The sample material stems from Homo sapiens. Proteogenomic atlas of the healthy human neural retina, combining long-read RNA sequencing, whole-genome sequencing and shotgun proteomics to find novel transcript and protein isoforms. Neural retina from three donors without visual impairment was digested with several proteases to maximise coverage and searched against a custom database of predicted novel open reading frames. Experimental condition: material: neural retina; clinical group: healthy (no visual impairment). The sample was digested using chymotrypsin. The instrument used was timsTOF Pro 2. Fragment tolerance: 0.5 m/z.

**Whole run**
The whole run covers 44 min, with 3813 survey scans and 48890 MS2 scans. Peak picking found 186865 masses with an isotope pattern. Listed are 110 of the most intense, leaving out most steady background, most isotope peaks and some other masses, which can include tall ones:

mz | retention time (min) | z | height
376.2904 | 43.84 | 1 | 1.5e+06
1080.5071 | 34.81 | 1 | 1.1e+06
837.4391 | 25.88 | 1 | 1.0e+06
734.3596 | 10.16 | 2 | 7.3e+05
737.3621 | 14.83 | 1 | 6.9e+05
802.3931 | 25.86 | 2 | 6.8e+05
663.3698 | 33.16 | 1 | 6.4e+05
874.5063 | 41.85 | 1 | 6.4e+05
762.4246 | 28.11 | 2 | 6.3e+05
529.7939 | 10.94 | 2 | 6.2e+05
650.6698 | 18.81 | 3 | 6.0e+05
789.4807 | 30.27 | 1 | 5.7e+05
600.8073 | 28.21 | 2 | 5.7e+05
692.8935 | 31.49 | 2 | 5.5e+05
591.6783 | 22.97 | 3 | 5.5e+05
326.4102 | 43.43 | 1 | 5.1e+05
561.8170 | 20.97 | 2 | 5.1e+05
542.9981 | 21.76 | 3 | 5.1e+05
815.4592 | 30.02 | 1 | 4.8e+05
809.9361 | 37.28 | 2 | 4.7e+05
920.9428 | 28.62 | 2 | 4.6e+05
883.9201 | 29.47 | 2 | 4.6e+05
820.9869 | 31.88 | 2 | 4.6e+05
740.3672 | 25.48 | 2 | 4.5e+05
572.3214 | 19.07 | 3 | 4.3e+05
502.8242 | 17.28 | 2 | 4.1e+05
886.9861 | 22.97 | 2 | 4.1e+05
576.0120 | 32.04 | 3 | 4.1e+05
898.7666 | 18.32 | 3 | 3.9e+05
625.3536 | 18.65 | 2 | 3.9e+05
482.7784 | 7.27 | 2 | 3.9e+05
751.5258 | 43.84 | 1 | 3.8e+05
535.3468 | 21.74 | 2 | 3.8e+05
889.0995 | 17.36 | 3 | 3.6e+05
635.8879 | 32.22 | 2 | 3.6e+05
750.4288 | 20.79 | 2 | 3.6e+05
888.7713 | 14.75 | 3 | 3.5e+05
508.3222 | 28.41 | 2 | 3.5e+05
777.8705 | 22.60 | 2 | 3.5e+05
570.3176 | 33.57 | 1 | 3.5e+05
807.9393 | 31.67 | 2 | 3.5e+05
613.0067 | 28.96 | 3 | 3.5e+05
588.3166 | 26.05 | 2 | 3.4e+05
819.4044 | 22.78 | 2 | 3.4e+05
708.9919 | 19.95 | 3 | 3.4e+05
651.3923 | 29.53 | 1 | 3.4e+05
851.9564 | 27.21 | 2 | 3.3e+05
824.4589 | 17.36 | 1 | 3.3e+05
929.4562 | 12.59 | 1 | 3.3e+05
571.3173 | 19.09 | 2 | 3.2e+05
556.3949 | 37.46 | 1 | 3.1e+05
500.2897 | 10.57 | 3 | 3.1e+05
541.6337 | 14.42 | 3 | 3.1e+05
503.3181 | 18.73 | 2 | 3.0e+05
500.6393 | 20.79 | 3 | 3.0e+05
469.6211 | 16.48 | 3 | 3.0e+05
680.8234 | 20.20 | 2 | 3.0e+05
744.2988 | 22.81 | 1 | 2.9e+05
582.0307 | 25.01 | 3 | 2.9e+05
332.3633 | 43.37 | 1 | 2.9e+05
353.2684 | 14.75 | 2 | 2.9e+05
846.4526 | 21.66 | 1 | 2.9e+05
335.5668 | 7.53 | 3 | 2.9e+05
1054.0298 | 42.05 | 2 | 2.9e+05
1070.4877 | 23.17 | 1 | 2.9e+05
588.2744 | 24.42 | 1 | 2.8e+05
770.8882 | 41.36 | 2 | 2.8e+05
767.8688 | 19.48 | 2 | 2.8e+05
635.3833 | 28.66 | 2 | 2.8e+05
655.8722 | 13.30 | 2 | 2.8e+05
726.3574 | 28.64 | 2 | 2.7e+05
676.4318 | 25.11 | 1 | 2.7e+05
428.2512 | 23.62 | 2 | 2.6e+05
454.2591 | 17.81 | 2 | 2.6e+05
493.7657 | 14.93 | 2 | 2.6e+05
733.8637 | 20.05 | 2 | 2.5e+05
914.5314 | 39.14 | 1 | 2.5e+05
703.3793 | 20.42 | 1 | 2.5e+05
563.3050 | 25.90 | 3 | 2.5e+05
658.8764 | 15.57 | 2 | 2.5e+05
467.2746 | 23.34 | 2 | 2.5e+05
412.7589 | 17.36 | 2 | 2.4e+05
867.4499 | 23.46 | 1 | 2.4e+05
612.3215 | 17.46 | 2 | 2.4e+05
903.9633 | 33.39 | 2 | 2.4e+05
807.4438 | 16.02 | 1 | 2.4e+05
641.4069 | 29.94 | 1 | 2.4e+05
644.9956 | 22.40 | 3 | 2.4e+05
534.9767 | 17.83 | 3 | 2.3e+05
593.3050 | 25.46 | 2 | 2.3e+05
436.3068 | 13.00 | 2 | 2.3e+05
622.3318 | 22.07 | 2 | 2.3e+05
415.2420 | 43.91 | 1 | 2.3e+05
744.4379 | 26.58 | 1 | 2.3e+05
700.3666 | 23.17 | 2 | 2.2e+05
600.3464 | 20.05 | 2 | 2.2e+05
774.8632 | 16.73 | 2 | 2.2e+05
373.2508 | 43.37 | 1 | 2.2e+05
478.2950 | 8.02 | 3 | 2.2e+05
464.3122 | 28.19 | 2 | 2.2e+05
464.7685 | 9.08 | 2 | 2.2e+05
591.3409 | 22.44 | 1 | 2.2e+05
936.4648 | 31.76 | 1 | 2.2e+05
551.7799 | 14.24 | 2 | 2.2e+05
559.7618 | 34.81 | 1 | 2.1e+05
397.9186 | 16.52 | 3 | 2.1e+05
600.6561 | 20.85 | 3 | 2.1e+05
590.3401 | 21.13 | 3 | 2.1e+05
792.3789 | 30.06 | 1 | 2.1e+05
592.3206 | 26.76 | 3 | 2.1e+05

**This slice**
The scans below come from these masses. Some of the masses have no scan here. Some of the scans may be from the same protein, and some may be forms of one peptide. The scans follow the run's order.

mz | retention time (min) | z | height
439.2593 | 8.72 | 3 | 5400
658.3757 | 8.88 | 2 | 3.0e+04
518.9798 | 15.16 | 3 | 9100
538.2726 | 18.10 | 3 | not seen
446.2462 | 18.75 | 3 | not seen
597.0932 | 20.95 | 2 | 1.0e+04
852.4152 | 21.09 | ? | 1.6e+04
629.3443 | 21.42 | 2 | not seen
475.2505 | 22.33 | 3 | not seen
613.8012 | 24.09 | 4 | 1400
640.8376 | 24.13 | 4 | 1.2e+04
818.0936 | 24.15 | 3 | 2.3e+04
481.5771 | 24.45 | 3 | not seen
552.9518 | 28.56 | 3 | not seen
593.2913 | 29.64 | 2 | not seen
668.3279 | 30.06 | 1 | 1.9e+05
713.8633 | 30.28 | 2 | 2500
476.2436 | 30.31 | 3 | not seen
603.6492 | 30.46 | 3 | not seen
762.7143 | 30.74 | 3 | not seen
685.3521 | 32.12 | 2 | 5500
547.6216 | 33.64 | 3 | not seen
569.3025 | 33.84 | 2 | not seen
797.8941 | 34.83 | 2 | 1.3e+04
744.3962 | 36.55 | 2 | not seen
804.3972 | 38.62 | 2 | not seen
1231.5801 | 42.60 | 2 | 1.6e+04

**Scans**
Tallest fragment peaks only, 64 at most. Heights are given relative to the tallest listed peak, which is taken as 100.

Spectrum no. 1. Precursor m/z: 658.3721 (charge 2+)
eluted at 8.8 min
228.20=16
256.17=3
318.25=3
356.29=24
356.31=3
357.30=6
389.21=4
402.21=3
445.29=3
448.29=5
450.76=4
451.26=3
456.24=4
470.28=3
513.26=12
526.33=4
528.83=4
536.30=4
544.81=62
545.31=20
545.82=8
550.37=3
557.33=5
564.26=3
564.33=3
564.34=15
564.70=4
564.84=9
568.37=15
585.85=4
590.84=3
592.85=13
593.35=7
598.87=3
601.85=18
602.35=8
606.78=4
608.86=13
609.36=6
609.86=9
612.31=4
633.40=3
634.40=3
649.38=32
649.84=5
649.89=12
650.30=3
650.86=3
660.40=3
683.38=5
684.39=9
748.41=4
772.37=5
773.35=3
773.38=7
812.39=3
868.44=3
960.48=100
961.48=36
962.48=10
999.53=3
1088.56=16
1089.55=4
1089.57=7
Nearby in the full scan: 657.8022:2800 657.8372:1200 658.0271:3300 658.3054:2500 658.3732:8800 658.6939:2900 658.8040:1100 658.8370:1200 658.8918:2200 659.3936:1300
Candidate sequences:
1. VKKPDDGKMKGL (very strong, 99%)
What each peak is:
ion	m/z
y4+	448.29
y6+	633.40
y7+	748.41
y9+	960.48
y10+	1088.56
y10++	544.81
y11++	608.86
b2+	228.20
b3+	356.29
b5+	568.37
b6+	683.38
b8+	868.44
b9+	999.53
b10++	564.34
b11++	592.85
b5-H2O+	550.37
precursor-H2O++	649.38
y9+ 13C	961.48
y10+ 13C	1089.55

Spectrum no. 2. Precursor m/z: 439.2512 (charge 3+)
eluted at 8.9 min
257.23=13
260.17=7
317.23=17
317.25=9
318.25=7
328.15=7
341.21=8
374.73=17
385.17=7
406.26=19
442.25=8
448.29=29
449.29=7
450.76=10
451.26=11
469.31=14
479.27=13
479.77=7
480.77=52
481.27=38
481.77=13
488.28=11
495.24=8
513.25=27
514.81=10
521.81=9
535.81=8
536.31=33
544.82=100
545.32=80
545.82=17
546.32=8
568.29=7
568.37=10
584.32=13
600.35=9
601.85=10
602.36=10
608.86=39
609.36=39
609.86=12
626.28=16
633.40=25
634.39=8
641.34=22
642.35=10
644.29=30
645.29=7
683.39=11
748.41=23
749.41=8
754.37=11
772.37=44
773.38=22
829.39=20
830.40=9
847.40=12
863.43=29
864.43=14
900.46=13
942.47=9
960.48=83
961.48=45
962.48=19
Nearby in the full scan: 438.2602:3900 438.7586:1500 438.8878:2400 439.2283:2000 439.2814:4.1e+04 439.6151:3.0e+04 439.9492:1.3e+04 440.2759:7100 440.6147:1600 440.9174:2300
Same neutral mass as scan 1, at another charge and at about the same time. Recurring here: that scan's b5+, b6+, y4+, y6+, y7+, y9+, y10++ and y11++.
Candidate sequences:
1. VKKPDDGKMKGL (very strong, 99%)
What each peak is:
ion	m/z
y3+	317.23
y4+	448.29
y6+	633.40
y7+	748.41
y7++	374.73
y8+	863.43
y9+	960.48
y9++	480.77
y10++	544.82
y11++	608.86
b5+	568.37
b6+	683.39
y4+ 13C	449.29
y6+ 13C	634.39
y7+ 13C	749.41
y8+ 13C	864.43
y9+ 13C	961.48

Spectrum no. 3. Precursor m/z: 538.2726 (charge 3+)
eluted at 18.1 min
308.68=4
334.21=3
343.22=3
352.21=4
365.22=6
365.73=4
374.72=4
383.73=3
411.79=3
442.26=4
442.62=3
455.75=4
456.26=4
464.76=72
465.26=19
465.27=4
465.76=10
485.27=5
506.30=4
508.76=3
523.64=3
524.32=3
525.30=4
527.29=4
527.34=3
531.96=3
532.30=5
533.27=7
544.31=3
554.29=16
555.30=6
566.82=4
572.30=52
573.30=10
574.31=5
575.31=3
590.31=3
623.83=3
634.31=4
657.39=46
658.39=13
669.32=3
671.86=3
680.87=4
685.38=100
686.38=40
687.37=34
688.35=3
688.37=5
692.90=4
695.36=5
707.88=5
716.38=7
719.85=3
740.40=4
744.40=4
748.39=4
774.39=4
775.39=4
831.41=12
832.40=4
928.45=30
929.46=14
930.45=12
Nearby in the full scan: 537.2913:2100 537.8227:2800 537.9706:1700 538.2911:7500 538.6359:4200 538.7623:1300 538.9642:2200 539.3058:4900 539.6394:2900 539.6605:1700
Candidate sequences:
1. SRPGSSIPGSPGHTIY (very strong, 99%)
What each peak is:
ion	m/z
y4+	533.27
y5+	590.31
y6+	687.37
y7+	774.39
y8+	831.41
y9+	928.45
y9++	464.76
b5+	485.27
b6+	572.30
b15++	716.38
y6-H2O+	669.32
b6-H2O+	554.29
a7+	657.39
b7+ or y14++	685.38
b6+ 13C	573.30
y6+ 13C	688.35
y8+ 13C	832.40
y9+ 13C	929.46

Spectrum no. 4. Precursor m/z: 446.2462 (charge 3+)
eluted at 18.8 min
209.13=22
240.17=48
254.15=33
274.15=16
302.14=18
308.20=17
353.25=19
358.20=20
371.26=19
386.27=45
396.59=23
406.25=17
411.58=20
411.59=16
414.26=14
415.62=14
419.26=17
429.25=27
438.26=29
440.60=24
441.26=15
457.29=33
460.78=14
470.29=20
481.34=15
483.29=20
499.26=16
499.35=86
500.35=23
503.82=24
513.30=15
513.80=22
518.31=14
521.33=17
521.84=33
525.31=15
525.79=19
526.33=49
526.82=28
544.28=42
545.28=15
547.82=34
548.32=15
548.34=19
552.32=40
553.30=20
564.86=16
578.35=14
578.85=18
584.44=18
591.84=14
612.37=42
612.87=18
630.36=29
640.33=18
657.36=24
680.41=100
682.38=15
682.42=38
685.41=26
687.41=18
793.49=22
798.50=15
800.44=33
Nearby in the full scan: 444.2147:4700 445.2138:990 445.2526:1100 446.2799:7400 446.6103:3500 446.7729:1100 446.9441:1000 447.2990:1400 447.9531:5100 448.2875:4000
Candidate sequences:
1. NKDWIKEKIY (very strong, 99%)
What each peak is:
ion	m/z
y4+	552.32
y5+	680.41
y6+	793.49
y8++	547.82
b3+	358.20
b4+	544.28
b5+	657.36
b8++	521.84
b9++	578.35
b9+++	386.27
b4-H2O+	526.33
precursor-H2O+++	440.60
b4+ 13C	545.28
y4+ 13C	553.30

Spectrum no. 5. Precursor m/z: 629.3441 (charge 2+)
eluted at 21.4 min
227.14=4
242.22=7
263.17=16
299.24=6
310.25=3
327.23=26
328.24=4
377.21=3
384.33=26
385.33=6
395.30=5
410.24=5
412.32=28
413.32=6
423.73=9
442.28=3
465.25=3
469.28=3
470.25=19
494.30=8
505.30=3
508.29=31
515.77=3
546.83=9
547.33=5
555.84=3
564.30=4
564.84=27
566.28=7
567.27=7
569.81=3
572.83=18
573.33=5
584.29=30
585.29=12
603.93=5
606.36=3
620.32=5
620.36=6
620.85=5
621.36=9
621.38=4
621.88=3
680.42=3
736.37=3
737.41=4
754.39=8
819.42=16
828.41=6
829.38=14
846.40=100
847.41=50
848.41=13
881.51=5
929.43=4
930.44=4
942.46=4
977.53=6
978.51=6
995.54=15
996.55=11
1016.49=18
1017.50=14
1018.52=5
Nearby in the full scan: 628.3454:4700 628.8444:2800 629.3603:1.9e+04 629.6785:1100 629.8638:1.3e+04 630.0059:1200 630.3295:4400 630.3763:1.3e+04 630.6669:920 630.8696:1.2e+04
Candidate sequences:
1. LKGIPEDKNPF (very strong, 99%)
What each peak is:
ion	m/z
y2+	263.17
y3+	377.21
y4+	505.30
y7+	846.40
y7++	423.73
y9+	1016.49
y10++	572.83
b2+	242.22
b3+	299.24
b4+	412.32
b8+	881.51
b9+	995.54
b10++	546.83
y7-H2O+	828.41
y7-NH3+	829.38
y8-NH3+	942.46
b4-NH3+	395.30
b6-NH3+	621.36
b7-NH3+	736.37
b9-H2O+	977.53
b9-NH3+	978.51
a4+	384.33
b4+ 13C	413.32
y7+ 13C	847.41
b9+ 13C	996.55
y9+ 13C	1017.50

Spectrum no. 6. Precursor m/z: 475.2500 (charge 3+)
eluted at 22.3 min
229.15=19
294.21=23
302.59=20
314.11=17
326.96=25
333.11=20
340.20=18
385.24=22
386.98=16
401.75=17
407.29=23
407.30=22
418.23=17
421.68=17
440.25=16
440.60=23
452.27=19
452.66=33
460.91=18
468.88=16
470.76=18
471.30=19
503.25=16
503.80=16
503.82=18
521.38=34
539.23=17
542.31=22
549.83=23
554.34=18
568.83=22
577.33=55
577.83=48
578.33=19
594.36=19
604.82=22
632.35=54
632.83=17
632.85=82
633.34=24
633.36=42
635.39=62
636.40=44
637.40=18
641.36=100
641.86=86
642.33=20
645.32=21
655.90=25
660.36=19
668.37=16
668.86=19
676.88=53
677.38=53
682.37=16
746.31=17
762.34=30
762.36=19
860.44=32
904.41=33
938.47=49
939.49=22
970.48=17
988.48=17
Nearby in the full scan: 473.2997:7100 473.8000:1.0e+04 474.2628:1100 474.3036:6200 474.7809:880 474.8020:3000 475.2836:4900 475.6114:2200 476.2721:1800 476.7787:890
Candidate sequences:
1. AAQSKSSEDIIKF (very strong, 99%)
What each peak is:
ion	m/z
y2+	294.21
y3+	407.29
y5+	635.39
y8+	938.47
y10++	577.33
y11++	641.36
y12++	676.88
b7+	660.36
b9+	904.41
b9++	452.66
b4-H2O+	340.20
y8+ 13C	939.49

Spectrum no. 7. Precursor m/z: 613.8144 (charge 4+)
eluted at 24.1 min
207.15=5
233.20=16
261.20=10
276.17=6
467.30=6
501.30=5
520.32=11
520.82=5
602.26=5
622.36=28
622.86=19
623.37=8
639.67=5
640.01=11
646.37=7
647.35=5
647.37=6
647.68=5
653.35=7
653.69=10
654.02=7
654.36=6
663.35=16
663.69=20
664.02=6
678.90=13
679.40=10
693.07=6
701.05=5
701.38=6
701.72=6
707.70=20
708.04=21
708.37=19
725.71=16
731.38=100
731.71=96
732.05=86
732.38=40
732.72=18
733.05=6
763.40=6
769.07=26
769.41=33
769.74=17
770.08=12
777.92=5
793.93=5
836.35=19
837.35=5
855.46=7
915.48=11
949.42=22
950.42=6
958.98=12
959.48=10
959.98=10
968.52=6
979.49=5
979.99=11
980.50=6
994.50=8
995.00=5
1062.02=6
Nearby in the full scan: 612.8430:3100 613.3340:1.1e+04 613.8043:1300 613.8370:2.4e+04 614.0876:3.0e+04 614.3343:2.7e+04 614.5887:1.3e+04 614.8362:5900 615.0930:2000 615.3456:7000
Candidate sequences:
1. FLAYEDKNDIPKEKDEKIAW (very strong, 99%)
What each peak is:
ion	m/z
y2+	276.17
y5+	646.37
y10++	622.36
y11++	678.90
y16++	979.99
y17+++	708.04
y18+++	731.38
y19+++	769.41
b2+	261.20
b11++	654.02
b16++	968.52
b16-H2O++	959.48
a2+	233.20

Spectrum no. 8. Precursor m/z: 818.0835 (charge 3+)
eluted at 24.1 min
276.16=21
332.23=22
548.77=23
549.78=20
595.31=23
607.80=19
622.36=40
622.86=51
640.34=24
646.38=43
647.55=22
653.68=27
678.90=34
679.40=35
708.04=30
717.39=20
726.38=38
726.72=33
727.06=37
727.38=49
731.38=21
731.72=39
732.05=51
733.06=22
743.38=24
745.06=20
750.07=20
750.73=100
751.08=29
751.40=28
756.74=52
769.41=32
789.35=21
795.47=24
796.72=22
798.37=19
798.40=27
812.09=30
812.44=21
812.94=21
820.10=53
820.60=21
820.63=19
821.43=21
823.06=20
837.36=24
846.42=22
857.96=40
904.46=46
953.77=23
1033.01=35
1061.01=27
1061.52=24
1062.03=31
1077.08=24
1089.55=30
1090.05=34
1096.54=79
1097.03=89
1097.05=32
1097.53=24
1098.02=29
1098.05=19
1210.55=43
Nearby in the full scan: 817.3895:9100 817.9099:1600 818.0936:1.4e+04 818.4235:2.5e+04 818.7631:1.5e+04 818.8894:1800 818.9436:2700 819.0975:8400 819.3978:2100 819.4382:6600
The same neutral mass as scan 7, in a different charge state and at about the same time. Recurring here: that scan's y2+, y5+, y10++, y11++, y17+++, y18+++ and y19+++.
Candidate sequences:
1. FLAYEDKNDIPKEKDEKIAW (very strong, 99%)
What each peak is:
ion	m/z
y2+	276.16
y5+	646.38
y10++	622.36
y11++	678.90
y14++	857.96
y17++	1061.01
y17+++	708.04
y18++	1097.03
y18+++	731.72
y19+++	769.41
b3+	332.23
b9++	548.77
b14++	846.42
b17++	1033.01
b18++	1089.55
b18+++	726.38
y6-H2O+	743.38
b11++ or y16+++	653.68
precursor-H2O+++	812.09
y5+ 13C	647.55

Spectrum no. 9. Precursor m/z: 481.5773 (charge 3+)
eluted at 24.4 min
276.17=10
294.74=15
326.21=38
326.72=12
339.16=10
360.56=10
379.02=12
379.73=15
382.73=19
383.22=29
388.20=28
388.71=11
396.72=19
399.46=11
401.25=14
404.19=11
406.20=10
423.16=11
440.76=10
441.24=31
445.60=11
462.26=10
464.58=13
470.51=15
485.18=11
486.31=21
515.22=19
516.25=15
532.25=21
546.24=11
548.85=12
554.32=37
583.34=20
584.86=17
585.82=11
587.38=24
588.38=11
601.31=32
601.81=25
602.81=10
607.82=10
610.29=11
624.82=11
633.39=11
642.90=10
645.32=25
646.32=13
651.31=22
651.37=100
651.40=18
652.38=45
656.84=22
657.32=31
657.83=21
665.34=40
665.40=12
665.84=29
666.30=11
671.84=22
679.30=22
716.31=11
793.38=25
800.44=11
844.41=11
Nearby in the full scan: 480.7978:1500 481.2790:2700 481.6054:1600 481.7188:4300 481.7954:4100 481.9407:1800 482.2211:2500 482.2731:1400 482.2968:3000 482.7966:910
Candidate sequences:
1. IQKC(cam)DFPIM(ox)KF (very strong, 99%)
What each peak is:
ion	m/z
y3+	441.24
y4+	554.32
y5+	651.37
y5++	326.21
y9++	601.31
y10++	665.34
b5+	645.32
b6++	396.72
y2-H2O+	276.17
b5+ 13C	646.32

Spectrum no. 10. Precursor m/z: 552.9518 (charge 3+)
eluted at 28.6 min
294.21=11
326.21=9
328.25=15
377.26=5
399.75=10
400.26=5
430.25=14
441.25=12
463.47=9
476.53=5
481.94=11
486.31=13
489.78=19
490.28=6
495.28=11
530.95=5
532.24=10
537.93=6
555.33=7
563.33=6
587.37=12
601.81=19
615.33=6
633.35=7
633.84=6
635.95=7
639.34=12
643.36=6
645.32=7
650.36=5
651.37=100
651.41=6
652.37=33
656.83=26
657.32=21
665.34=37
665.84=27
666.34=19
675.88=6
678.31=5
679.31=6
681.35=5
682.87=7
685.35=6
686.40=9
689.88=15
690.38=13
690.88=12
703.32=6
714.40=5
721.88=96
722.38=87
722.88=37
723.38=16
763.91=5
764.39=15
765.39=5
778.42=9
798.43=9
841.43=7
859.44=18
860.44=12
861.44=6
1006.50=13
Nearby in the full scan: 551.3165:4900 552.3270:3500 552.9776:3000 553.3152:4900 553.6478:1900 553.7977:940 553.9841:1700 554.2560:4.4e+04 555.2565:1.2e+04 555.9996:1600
Compared with scan 9, the neutral mass is about 214.12 Da heavier. Shared peaks include that scan's y3+, y5+, y5++ and y10++. Shifted by that mass: scan 9's b5+ to 859.44 (b7+ here).
Candidate sequences:
1. TLIQKC(cam)DFPIM(ox)KF (very strong, 99%)
What each peak is:
ion	m/z
y2+	294.21
y3+	441.25
y5+	651.37
y5++	326.21
y6+	798.43
y6++	399.75
y10++	665.34
y11++	721.88
y11+++	481.94
y12++	778.42
b3+	328.25
b7+	859.44
b7++	430.25
b8+	1006.50
y5-H2O+	633.35
b7-H2O+	841.43
b7+ 13C	860.44

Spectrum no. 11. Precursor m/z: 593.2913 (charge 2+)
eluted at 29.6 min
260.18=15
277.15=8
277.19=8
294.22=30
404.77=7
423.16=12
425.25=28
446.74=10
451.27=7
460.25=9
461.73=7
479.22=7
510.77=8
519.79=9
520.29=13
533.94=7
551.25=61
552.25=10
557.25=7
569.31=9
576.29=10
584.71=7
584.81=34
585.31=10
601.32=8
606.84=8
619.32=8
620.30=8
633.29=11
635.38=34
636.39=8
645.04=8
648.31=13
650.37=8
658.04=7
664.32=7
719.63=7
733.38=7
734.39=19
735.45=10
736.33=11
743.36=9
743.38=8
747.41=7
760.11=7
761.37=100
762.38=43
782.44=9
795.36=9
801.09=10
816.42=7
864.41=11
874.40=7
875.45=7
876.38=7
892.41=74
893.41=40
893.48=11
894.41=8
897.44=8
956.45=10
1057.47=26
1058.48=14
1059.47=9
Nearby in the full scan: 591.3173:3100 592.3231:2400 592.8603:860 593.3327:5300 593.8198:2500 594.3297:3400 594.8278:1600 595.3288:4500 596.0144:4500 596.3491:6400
Candidate sequences:
1. KC(cam)DFPIMKF (very strong, 99%)
What each peak is:
ion	m/z
y2+	294.22
y3+	425.25
y5+	635.38
y6+	782.44
y7+	897.44
y8+	1057.47
b4+	551.25
b5+	648.31
b6+	761.37
b7+	892.41
b7++	446.74
b8++	510.77
y2-NH3+	277.15
b6-H2O+	743.36
b7-H2O+	874.40
a6+	733.38
a7+	864.41
y4-H2O+ or y8-H2O++	520.29
b4+ 13C	552.25
y5+ 13C	636.39
b6+ 13C	762.38
b7+ 13C	893.41
y8+ 13C	1058.48

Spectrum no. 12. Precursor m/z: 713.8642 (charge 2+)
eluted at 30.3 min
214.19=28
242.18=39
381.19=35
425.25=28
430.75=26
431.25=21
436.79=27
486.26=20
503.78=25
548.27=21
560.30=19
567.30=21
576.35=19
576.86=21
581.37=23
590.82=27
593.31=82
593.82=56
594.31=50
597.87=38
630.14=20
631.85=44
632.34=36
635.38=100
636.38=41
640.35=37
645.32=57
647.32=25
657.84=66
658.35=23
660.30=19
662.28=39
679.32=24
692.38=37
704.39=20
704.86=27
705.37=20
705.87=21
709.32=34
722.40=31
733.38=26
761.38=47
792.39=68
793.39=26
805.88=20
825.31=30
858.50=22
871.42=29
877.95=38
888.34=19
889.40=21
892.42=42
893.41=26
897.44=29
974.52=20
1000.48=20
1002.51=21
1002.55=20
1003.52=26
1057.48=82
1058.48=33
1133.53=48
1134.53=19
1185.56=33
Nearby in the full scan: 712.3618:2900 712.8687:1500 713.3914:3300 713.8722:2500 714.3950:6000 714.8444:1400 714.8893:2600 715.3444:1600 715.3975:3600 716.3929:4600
Relative to scan 9, this peptide measures about 16.00 Da lighter. Recurring here: scan 9's b5+. Shifted by that mass, divided by the ion's charge: that scan's y3+ to 425.25, y5+ to 635.38, y9++ to 593.31.
Candidate sequences:
1. IQKC(cam)DFPIMKF (very strong, 99%)
What each peak is:
ion	m/z
y3+	425.25
y5+	635.38
y7+	897.44
y8+	1057.48
y9+	1185.56
y9++	593.31
b2+	242.18
b5+	645.32
b6+	792.39
b7+	889.40
b8+	1002.51
b9+	1133.53
b9++	567.30
b7-H2O+	871.42
a2+	214.19
a8+	974.52
precursor-H2O++	704.86
y5+ 13C	636.38
b6+ 13C	793.39
y8+ 13C	1058.48
b9+ 13C	1134.53

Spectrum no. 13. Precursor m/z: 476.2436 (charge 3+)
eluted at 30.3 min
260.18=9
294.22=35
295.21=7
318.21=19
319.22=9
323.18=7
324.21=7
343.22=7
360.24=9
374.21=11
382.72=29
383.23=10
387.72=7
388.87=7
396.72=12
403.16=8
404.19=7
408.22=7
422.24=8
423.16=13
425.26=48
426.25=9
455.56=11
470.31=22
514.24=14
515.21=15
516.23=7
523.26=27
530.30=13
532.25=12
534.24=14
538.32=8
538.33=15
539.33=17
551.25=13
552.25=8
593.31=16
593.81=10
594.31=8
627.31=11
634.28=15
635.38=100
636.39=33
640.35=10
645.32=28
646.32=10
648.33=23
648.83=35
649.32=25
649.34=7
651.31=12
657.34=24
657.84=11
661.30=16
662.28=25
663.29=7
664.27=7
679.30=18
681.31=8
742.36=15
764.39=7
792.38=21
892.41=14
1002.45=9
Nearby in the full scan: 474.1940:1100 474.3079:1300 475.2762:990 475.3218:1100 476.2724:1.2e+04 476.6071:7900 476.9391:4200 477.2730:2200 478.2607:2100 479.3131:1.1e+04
The same neutral mass as scan 12, at another charge and at about the same time. The peaks in common include scan 12's b5+, b6+, b8+, y3+, y5+ and y9++.
Candidate sequences:
1. IQKC(cam)DFPIMKF (very strong, 99%)
What each peak is:
ion	m/z
y2+	294.22
y3+	425.26
y4+	538.33
y5+	635.38
y5++	318.21
y9++	593.31
y10++	657.34
b4+	530.30
b5+	645.32
b5++	323.18
b6+	792.38
b6++	396.72
b8+	1002.45
y3-NH3+	408.22
b5-H2O+	627.31
b6-H2O++	387.72
precursor-H2O+++	470.31
y3+ 13C	426.25
y5+ 13C	636.39
b5+ 13C	646.32

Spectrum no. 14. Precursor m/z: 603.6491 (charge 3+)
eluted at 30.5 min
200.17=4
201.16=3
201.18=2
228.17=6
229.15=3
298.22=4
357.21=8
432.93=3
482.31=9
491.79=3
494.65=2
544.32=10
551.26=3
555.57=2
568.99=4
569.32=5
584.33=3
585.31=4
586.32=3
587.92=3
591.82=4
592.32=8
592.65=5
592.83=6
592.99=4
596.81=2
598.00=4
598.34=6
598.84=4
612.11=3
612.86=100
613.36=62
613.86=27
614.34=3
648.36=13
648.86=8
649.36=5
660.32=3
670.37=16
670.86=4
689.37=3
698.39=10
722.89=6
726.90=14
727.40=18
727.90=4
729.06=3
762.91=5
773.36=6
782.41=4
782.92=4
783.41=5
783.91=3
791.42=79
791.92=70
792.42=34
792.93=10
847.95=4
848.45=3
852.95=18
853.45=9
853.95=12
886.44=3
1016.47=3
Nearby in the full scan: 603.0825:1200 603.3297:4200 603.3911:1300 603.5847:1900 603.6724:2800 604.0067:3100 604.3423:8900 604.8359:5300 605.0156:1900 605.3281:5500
Candidate sequences:
1. EARRVGMADANSPPKPL (very weak, 20%)
2. QPESTPSLDAGLAELAPL (very weak, 10%)
What each peak is under the best match:
ion	m/z
y5+	551.26
y13++	648.86
b7-NH3+	783.41
b8-H2O+	853.45
y14++ or b14++	726.90

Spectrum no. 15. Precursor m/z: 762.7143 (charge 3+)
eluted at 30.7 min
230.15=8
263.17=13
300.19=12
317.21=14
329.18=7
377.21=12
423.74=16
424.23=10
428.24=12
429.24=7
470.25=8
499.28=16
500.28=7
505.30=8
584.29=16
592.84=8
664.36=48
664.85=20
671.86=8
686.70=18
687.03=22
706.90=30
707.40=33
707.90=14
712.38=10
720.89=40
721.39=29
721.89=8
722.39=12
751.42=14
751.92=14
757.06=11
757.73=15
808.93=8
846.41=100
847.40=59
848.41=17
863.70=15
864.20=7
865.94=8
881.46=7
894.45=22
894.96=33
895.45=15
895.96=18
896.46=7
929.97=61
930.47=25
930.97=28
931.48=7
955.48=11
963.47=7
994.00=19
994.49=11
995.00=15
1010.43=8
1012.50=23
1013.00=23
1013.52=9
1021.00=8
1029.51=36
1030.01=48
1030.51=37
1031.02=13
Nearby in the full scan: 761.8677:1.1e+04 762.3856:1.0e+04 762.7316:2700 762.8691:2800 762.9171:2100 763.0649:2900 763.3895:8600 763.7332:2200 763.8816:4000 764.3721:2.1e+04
Against scan 5, the neutral mass is about 1028.45 Da heavier. Recurring here: scan 5's y2+, y3+, y4+, y7+ and y7++.
Candidate sequences:
1. VEAQAGNDPFLKGIPEDKNPF (very strong, 99%)
What each peak is:
ion	m/z
y2+	263.17
y3+	377.21
y4+	505.30
y7+	846.41
y7++	423.74
y13++	751.42
y14++	808.93
y15++	865.94
y16++	894.45
y17++	929.97
y18++	994.00
y19++	1030.01
y19+++	687.03
b3+	300.19
b4+	428.24
b5+	499.28
b13++	664.36
b14++	720.89
b18++	955.48
b19++	1012.50
precursor-H2O+++	757.06
y7+ 13C	847.40

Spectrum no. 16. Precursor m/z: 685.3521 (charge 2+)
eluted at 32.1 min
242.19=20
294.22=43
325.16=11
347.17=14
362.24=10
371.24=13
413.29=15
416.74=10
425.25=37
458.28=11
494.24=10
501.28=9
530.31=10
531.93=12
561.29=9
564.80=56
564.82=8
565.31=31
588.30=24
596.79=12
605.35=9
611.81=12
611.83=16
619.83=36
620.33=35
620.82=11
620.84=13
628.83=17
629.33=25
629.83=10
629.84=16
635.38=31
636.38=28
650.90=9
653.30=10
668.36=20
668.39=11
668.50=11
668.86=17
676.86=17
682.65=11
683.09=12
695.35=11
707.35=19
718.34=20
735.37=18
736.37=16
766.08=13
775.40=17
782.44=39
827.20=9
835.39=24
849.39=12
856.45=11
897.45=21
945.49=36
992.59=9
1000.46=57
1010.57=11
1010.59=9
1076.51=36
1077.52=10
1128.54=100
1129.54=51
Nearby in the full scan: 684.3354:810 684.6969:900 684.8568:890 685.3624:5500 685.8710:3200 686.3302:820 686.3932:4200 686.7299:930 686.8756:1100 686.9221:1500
Against scan 13, the neutral mass is about 57.02 Da lighter. The peaks in common include that scan's y2+, y3+ and y5+. Moved by the same mass, divided by the ion's charge: scan 13's b5+ to 588.30, b6+ to 735.37, b8+ to 945.49, y9++ to 564.80, y10++ to 628.83.
Candidate sequences:
1. IQKCDFPIMKF (very strong, 99%)
What each peak is:
ion	m/z
y2+	294.22
y3+	425.25
y5+	635.38
y6+	782.44
y7+	897.45
y8+	1000.46
y9+	1128.54
y9++	564.80
y10++	628.83
b2+	242.19
b5+	588.30
b6+	735.37
b8+	945.49
b9+	1076.51
b6-NH3+	718.34
a6+	707.35
b9+ 13C	1077.52
y9+ 13C	1129.54

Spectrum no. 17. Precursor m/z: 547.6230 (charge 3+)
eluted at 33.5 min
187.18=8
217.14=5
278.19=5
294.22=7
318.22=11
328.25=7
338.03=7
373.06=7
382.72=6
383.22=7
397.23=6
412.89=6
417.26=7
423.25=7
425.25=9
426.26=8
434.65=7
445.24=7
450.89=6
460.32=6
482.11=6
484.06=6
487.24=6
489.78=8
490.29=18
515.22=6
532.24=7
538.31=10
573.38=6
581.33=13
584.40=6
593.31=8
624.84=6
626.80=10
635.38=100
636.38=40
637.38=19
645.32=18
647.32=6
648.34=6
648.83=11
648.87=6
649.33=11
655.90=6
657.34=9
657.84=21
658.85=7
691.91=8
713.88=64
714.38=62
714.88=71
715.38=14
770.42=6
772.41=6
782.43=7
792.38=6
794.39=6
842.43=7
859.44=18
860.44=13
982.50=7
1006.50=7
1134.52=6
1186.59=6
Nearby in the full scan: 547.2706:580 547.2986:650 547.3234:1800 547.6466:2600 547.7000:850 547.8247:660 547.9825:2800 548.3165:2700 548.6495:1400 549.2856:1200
Against scan 10, the neutral mass is about 15.99 Da lighter. The peaks in common include scan 10's b3+, b7+, b8+ and y2+. Moved by the same mass, divided by the ion's charge: scan 10's y3+ to 425.25, y5+ to 635.38, y5++ to 318.22, y6+ to 782.43, y10++ to 657.34.
Candidate sequences:
1. TLIQKC(cam)DFPIMKF (very strong, 99%)
What each peak is:
ion	m/z
y2+	294.22
y3+	425.25
y4+	538.31
y5+	635.38
y5++	318.22
y6+	782.43
y9++	593.31
y10++	657.34
y11++	713.88
y12++	770.42
b3+	328.25
b5+	584.40
b7+	859.44
b8+	1006.50
a2+	187.18
y5+ 13C	636.38
b7+ 13C	860.44

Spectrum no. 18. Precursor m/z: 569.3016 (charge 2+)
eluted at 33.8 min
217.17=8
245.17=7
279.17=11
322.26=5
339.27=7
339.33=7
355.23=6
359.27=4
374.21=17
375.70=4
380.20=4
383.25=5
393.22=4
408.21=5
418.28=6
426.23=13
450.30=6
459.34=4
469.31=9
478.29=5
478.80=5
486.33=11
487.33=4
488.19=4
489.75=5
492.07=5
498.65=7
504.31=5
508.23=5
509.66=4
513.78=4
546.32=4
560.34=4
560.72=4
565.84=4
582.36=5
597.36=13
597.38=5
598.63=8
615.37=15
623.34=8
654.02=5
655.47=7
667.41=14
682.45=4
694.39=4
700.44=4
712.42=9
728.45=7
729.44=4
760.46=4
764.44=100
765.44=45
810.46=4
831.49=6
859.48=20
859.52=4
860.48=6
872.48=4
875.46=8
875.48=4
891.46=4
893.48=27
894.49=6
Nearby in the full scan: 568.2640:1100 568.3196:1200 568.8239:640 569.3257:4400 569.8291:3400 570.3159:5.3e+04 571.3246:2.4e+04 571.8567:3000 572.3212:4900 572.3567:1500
Candidate sequences:
1. MLEPKIFPY (very strong, 99%)
What each peak is:
ion	m/z
y2+	279.17
y3+	426.23
y5+	667.41
y6+	764.44
y7+	893.48
b2+	245.17
b3+	374.21
b6+	712.42
b7+	859.48
y3-H2O+	408.21
y7-H2O+	875.46
b5-NH3+	582.36
b6-H2O+	694.39
a2+	217.17
a7+	831.49
y6+ 13C	765.44
y7+ 13C	894.49

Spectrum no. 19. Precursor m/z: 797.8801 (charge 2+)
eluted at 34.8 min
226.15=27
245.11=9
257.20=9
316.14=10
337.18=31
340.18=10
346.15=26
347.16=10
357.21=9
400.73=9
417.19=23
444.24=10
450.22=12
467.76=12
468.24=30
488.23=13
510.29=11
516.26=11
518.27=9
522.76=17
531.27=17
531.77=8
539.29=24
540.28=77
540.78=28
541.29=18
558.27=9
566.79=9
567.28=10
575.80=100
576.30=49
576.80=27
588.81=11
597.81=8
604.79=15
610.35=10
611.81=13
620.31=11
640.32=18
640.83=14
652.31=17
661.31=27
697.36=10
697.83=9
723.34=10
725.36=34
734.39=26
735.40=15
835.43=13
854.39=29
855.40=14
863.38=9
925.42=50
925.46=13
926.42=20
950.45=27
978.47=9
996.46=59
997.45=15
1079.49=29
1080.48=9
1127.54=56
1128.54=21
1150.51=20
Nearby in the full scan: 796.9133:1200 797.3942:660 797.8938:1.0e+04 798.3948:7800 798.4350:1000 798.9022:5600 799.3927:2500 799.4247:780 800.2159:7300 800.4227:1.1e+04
Candidate sequences:
1. (ac)-AEPQPPSGGLTDEAAL (strong, 90%)
What each peak is:
ion	m/z
y5+	518.27
y12+	1127.54
b3+	340.18
b4+	468.24
b9+	863.38
b4-H2O+	450.22
y12+ 13C	1128.54

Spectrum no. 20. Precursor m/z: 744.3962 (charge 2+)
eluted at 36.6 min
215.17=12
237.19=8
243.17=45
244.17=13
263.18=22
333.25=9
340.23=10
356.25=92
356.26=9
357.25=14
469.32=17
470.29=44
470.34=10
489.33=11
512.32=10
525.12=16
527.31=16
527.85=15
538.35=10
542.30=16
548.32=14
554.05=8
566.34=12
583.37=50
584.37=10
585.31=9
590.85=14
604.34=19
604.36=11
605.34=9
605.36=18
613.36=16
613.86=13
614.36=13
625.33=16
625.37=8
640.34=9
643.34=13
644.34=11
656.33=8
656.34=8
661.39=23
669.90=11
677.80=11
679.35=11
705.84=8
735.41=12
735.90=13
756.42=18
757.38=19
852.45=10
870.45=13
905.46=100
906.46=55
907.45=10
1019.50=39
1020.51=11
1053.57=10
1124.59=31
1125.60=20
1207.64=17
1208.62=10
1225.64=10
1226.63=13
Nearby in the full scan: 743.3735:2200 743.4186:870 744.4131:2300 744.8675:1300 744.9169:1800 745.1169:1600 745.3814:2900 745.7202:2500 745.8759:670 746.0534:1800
Candidate sequences:
1. IEILNPNKMATLM (very strong, 99%)
What each peak is:
ion	m/z
y2+	263.18
y8+	905.46
y9+	1019.50
b2+	243.17
b3+	356.25
b4+	469.32
b5+	583.37
b9+	1053.57
b10+	1124.59
b11+	1225.64
y5-H2O+	548.32
b11-H2O+	1207.64
a2+	215.17
b5-NH3+ or y5+	566.34
precursor-H2O++	735.41
b5+ 13C	584.37
y8+ 13C	906.46
y9+ 13C	1020.51
b10+ 13C	1125.60

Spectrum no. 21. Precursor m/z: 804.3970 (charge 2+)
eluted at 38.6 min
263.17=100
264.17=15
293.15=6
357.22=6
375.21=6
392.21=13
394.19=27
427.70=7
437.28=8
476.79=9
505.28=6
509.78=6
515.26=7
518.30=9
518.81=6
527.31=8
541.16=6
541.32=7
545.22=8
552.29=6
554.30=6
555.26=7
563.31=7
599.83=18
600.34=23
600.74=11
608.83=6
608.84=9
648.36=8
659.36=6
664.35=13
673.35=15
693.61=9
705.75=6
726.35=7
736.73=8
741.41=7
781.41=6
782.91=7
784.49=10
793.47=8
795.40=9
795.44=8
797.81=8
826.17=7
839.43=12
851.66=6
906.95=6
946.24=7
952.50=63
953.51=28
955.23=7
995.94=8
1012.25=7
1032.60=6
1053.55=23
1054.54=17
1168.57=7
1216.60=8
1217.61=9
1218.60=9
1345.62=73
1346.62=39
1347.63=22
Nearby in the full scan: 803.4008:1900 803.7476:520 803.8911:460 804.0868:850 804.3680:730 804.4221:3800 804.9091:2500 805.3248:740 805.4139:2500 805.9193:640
Candidate sequences:
1. DIERPDLITYEPF (very strong, 99%)
What each peak is:
ion	m/z
y2+	263.17
y3+	392.21
y4+	555.26
b6+	726.35
b7+	839.43
b8+	952.50
b8++	476.79
b9+	1053.55
b10+	1216.60
b10++	608.84
b11+	1345.62
b11++	673.35
precursor-H2O++	795.40
b8+ 13C	953.51
b9+ 13C	1054.54
b11+ 13C	1346.62

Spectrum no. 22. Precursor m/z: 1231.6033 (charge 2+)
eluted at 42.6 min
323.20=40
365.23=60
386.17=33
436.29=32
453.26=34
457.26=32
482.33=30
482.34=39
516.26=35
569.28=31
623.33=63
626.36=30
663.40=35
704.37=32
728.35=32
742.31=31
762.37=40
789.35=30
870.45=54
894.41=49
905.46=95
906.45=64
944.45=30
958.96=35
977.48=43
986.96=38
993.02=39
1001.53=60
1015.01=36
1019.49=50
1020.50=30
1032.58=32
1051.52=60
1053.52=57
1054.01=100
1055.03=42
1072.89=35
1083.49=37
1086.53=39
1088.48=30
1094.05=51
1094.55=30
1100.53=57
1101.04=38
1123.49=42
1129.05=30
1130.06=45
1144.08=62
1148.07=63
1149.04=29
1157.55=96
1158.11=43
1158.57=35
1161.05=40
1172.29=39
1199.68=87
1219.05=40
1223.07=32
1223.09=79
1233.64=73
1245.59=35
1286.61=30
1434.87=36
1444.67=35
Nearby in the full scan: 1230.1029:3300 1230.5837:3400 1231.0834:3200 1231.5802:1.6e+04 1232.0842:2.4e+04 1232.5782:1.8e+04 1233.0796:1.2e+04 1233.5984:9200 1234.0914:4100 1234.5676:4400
Candidate sequences:
1. IQDPDGYWIEILNPNKMATLM (very strong, 99%)
What each peak is:
ion	m/z
y8+	905.46
y9+	1019.49
y11+	1245.59
y11++	623.33
y18++	1053.52
b5+	569.28
b6+	626.36
b7+	789.35
b9+	1088.48
b4-H2O+	436.29
y8+ 13C	906.45
y9+ 13C	1020.50

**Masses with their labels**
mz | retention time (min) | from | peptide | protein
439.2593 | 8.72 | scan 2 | VKKPDDGKMKGL | GLO1
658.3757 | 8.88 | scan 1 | VKKPDDGKMKGL | GLO1
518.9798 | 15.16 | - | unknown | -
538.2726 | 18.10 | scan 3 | SRPGSSIPGSPGHTIY | ABLIM1
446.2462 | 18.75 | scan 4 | NKDWIKEKIY | ERH
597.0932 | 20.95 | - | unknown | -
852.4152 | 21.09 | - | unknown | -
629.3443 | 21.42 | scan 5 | LKGIPEDKNPF | GNGT2
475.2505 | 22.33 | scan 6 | AAQSKSSEDIIKF | ABLIM1
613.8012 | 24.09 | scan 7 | FLAYEDKNDIPKEKDEKIAW | GLO1
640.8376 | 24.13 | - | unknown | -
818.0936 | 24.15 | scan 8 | FLAYEDKNDIPKEKDEKIAW | GLO1
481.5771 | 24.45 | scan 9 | IQKC(cam)DFPIM(ox)KF | GLO1
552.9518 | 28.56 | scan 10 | TLIQKC(cam)DFPIM(ox)KF | GLO1
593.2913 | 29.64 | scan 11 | KC(cam)DFPIMKF | GLO1
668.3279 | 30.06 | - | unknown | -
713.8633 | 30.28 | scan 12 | IQKC(cam)DFPIMKF | GLO1
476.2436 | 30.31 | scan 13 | IQKC(cam)DFPIMKF | GLO1
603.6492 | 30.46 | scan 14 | EARRVGMADANSPPKPL (only a guess) | -
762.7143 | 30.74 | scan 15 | VEAQAGNDPFLKGIPEDKNPF | GNGT2
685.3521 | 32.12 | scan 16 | IQKCDFPIMKF | GLO1
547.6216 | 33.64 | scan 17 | TLIQKC(cam)DFPIMKF | GLO1
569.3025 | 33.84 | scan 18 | MLEPKIFPY | ABLIM1
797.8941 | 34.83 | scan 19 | (ac)-AEPQPPSGGLTDEAAL | GLO1
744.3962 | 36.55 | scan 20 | IEILNPNKMATLM | GLO1
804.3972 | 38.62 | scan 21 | DIERPDLITYEPF | ABLIM1
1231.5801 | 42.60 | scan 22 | IQDPDGYWIEILNPNKMATLM | GLO1

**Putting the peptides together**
- Scans 1, 2, 7, 8, 9, 10, 11, 12, 13, 16, 17, 19, 20 and 22: 8 peptides of Lactoylglutathione lyase (GLO1, Q04760). These scans cover residues 2-17, 56-68, 72-91, 150-161 and 164-184 of its 184 residues.
- Scans 3, 6, 18 and 21: 4 peptides of Actin-binding LIM protein 1 (ABLIM1, O14639). These scans cover residues 358-373, 397-409, 535-547 and 710-718 of its 778 residues.
- Scans 5 and 15: 2 peptides of Guanine nucleotide-binding protein G(I)/G(S)/G(O) subunit gamma-T2 (GNGT2, O14610). These scans cover residues 40-60 of its 69 residues.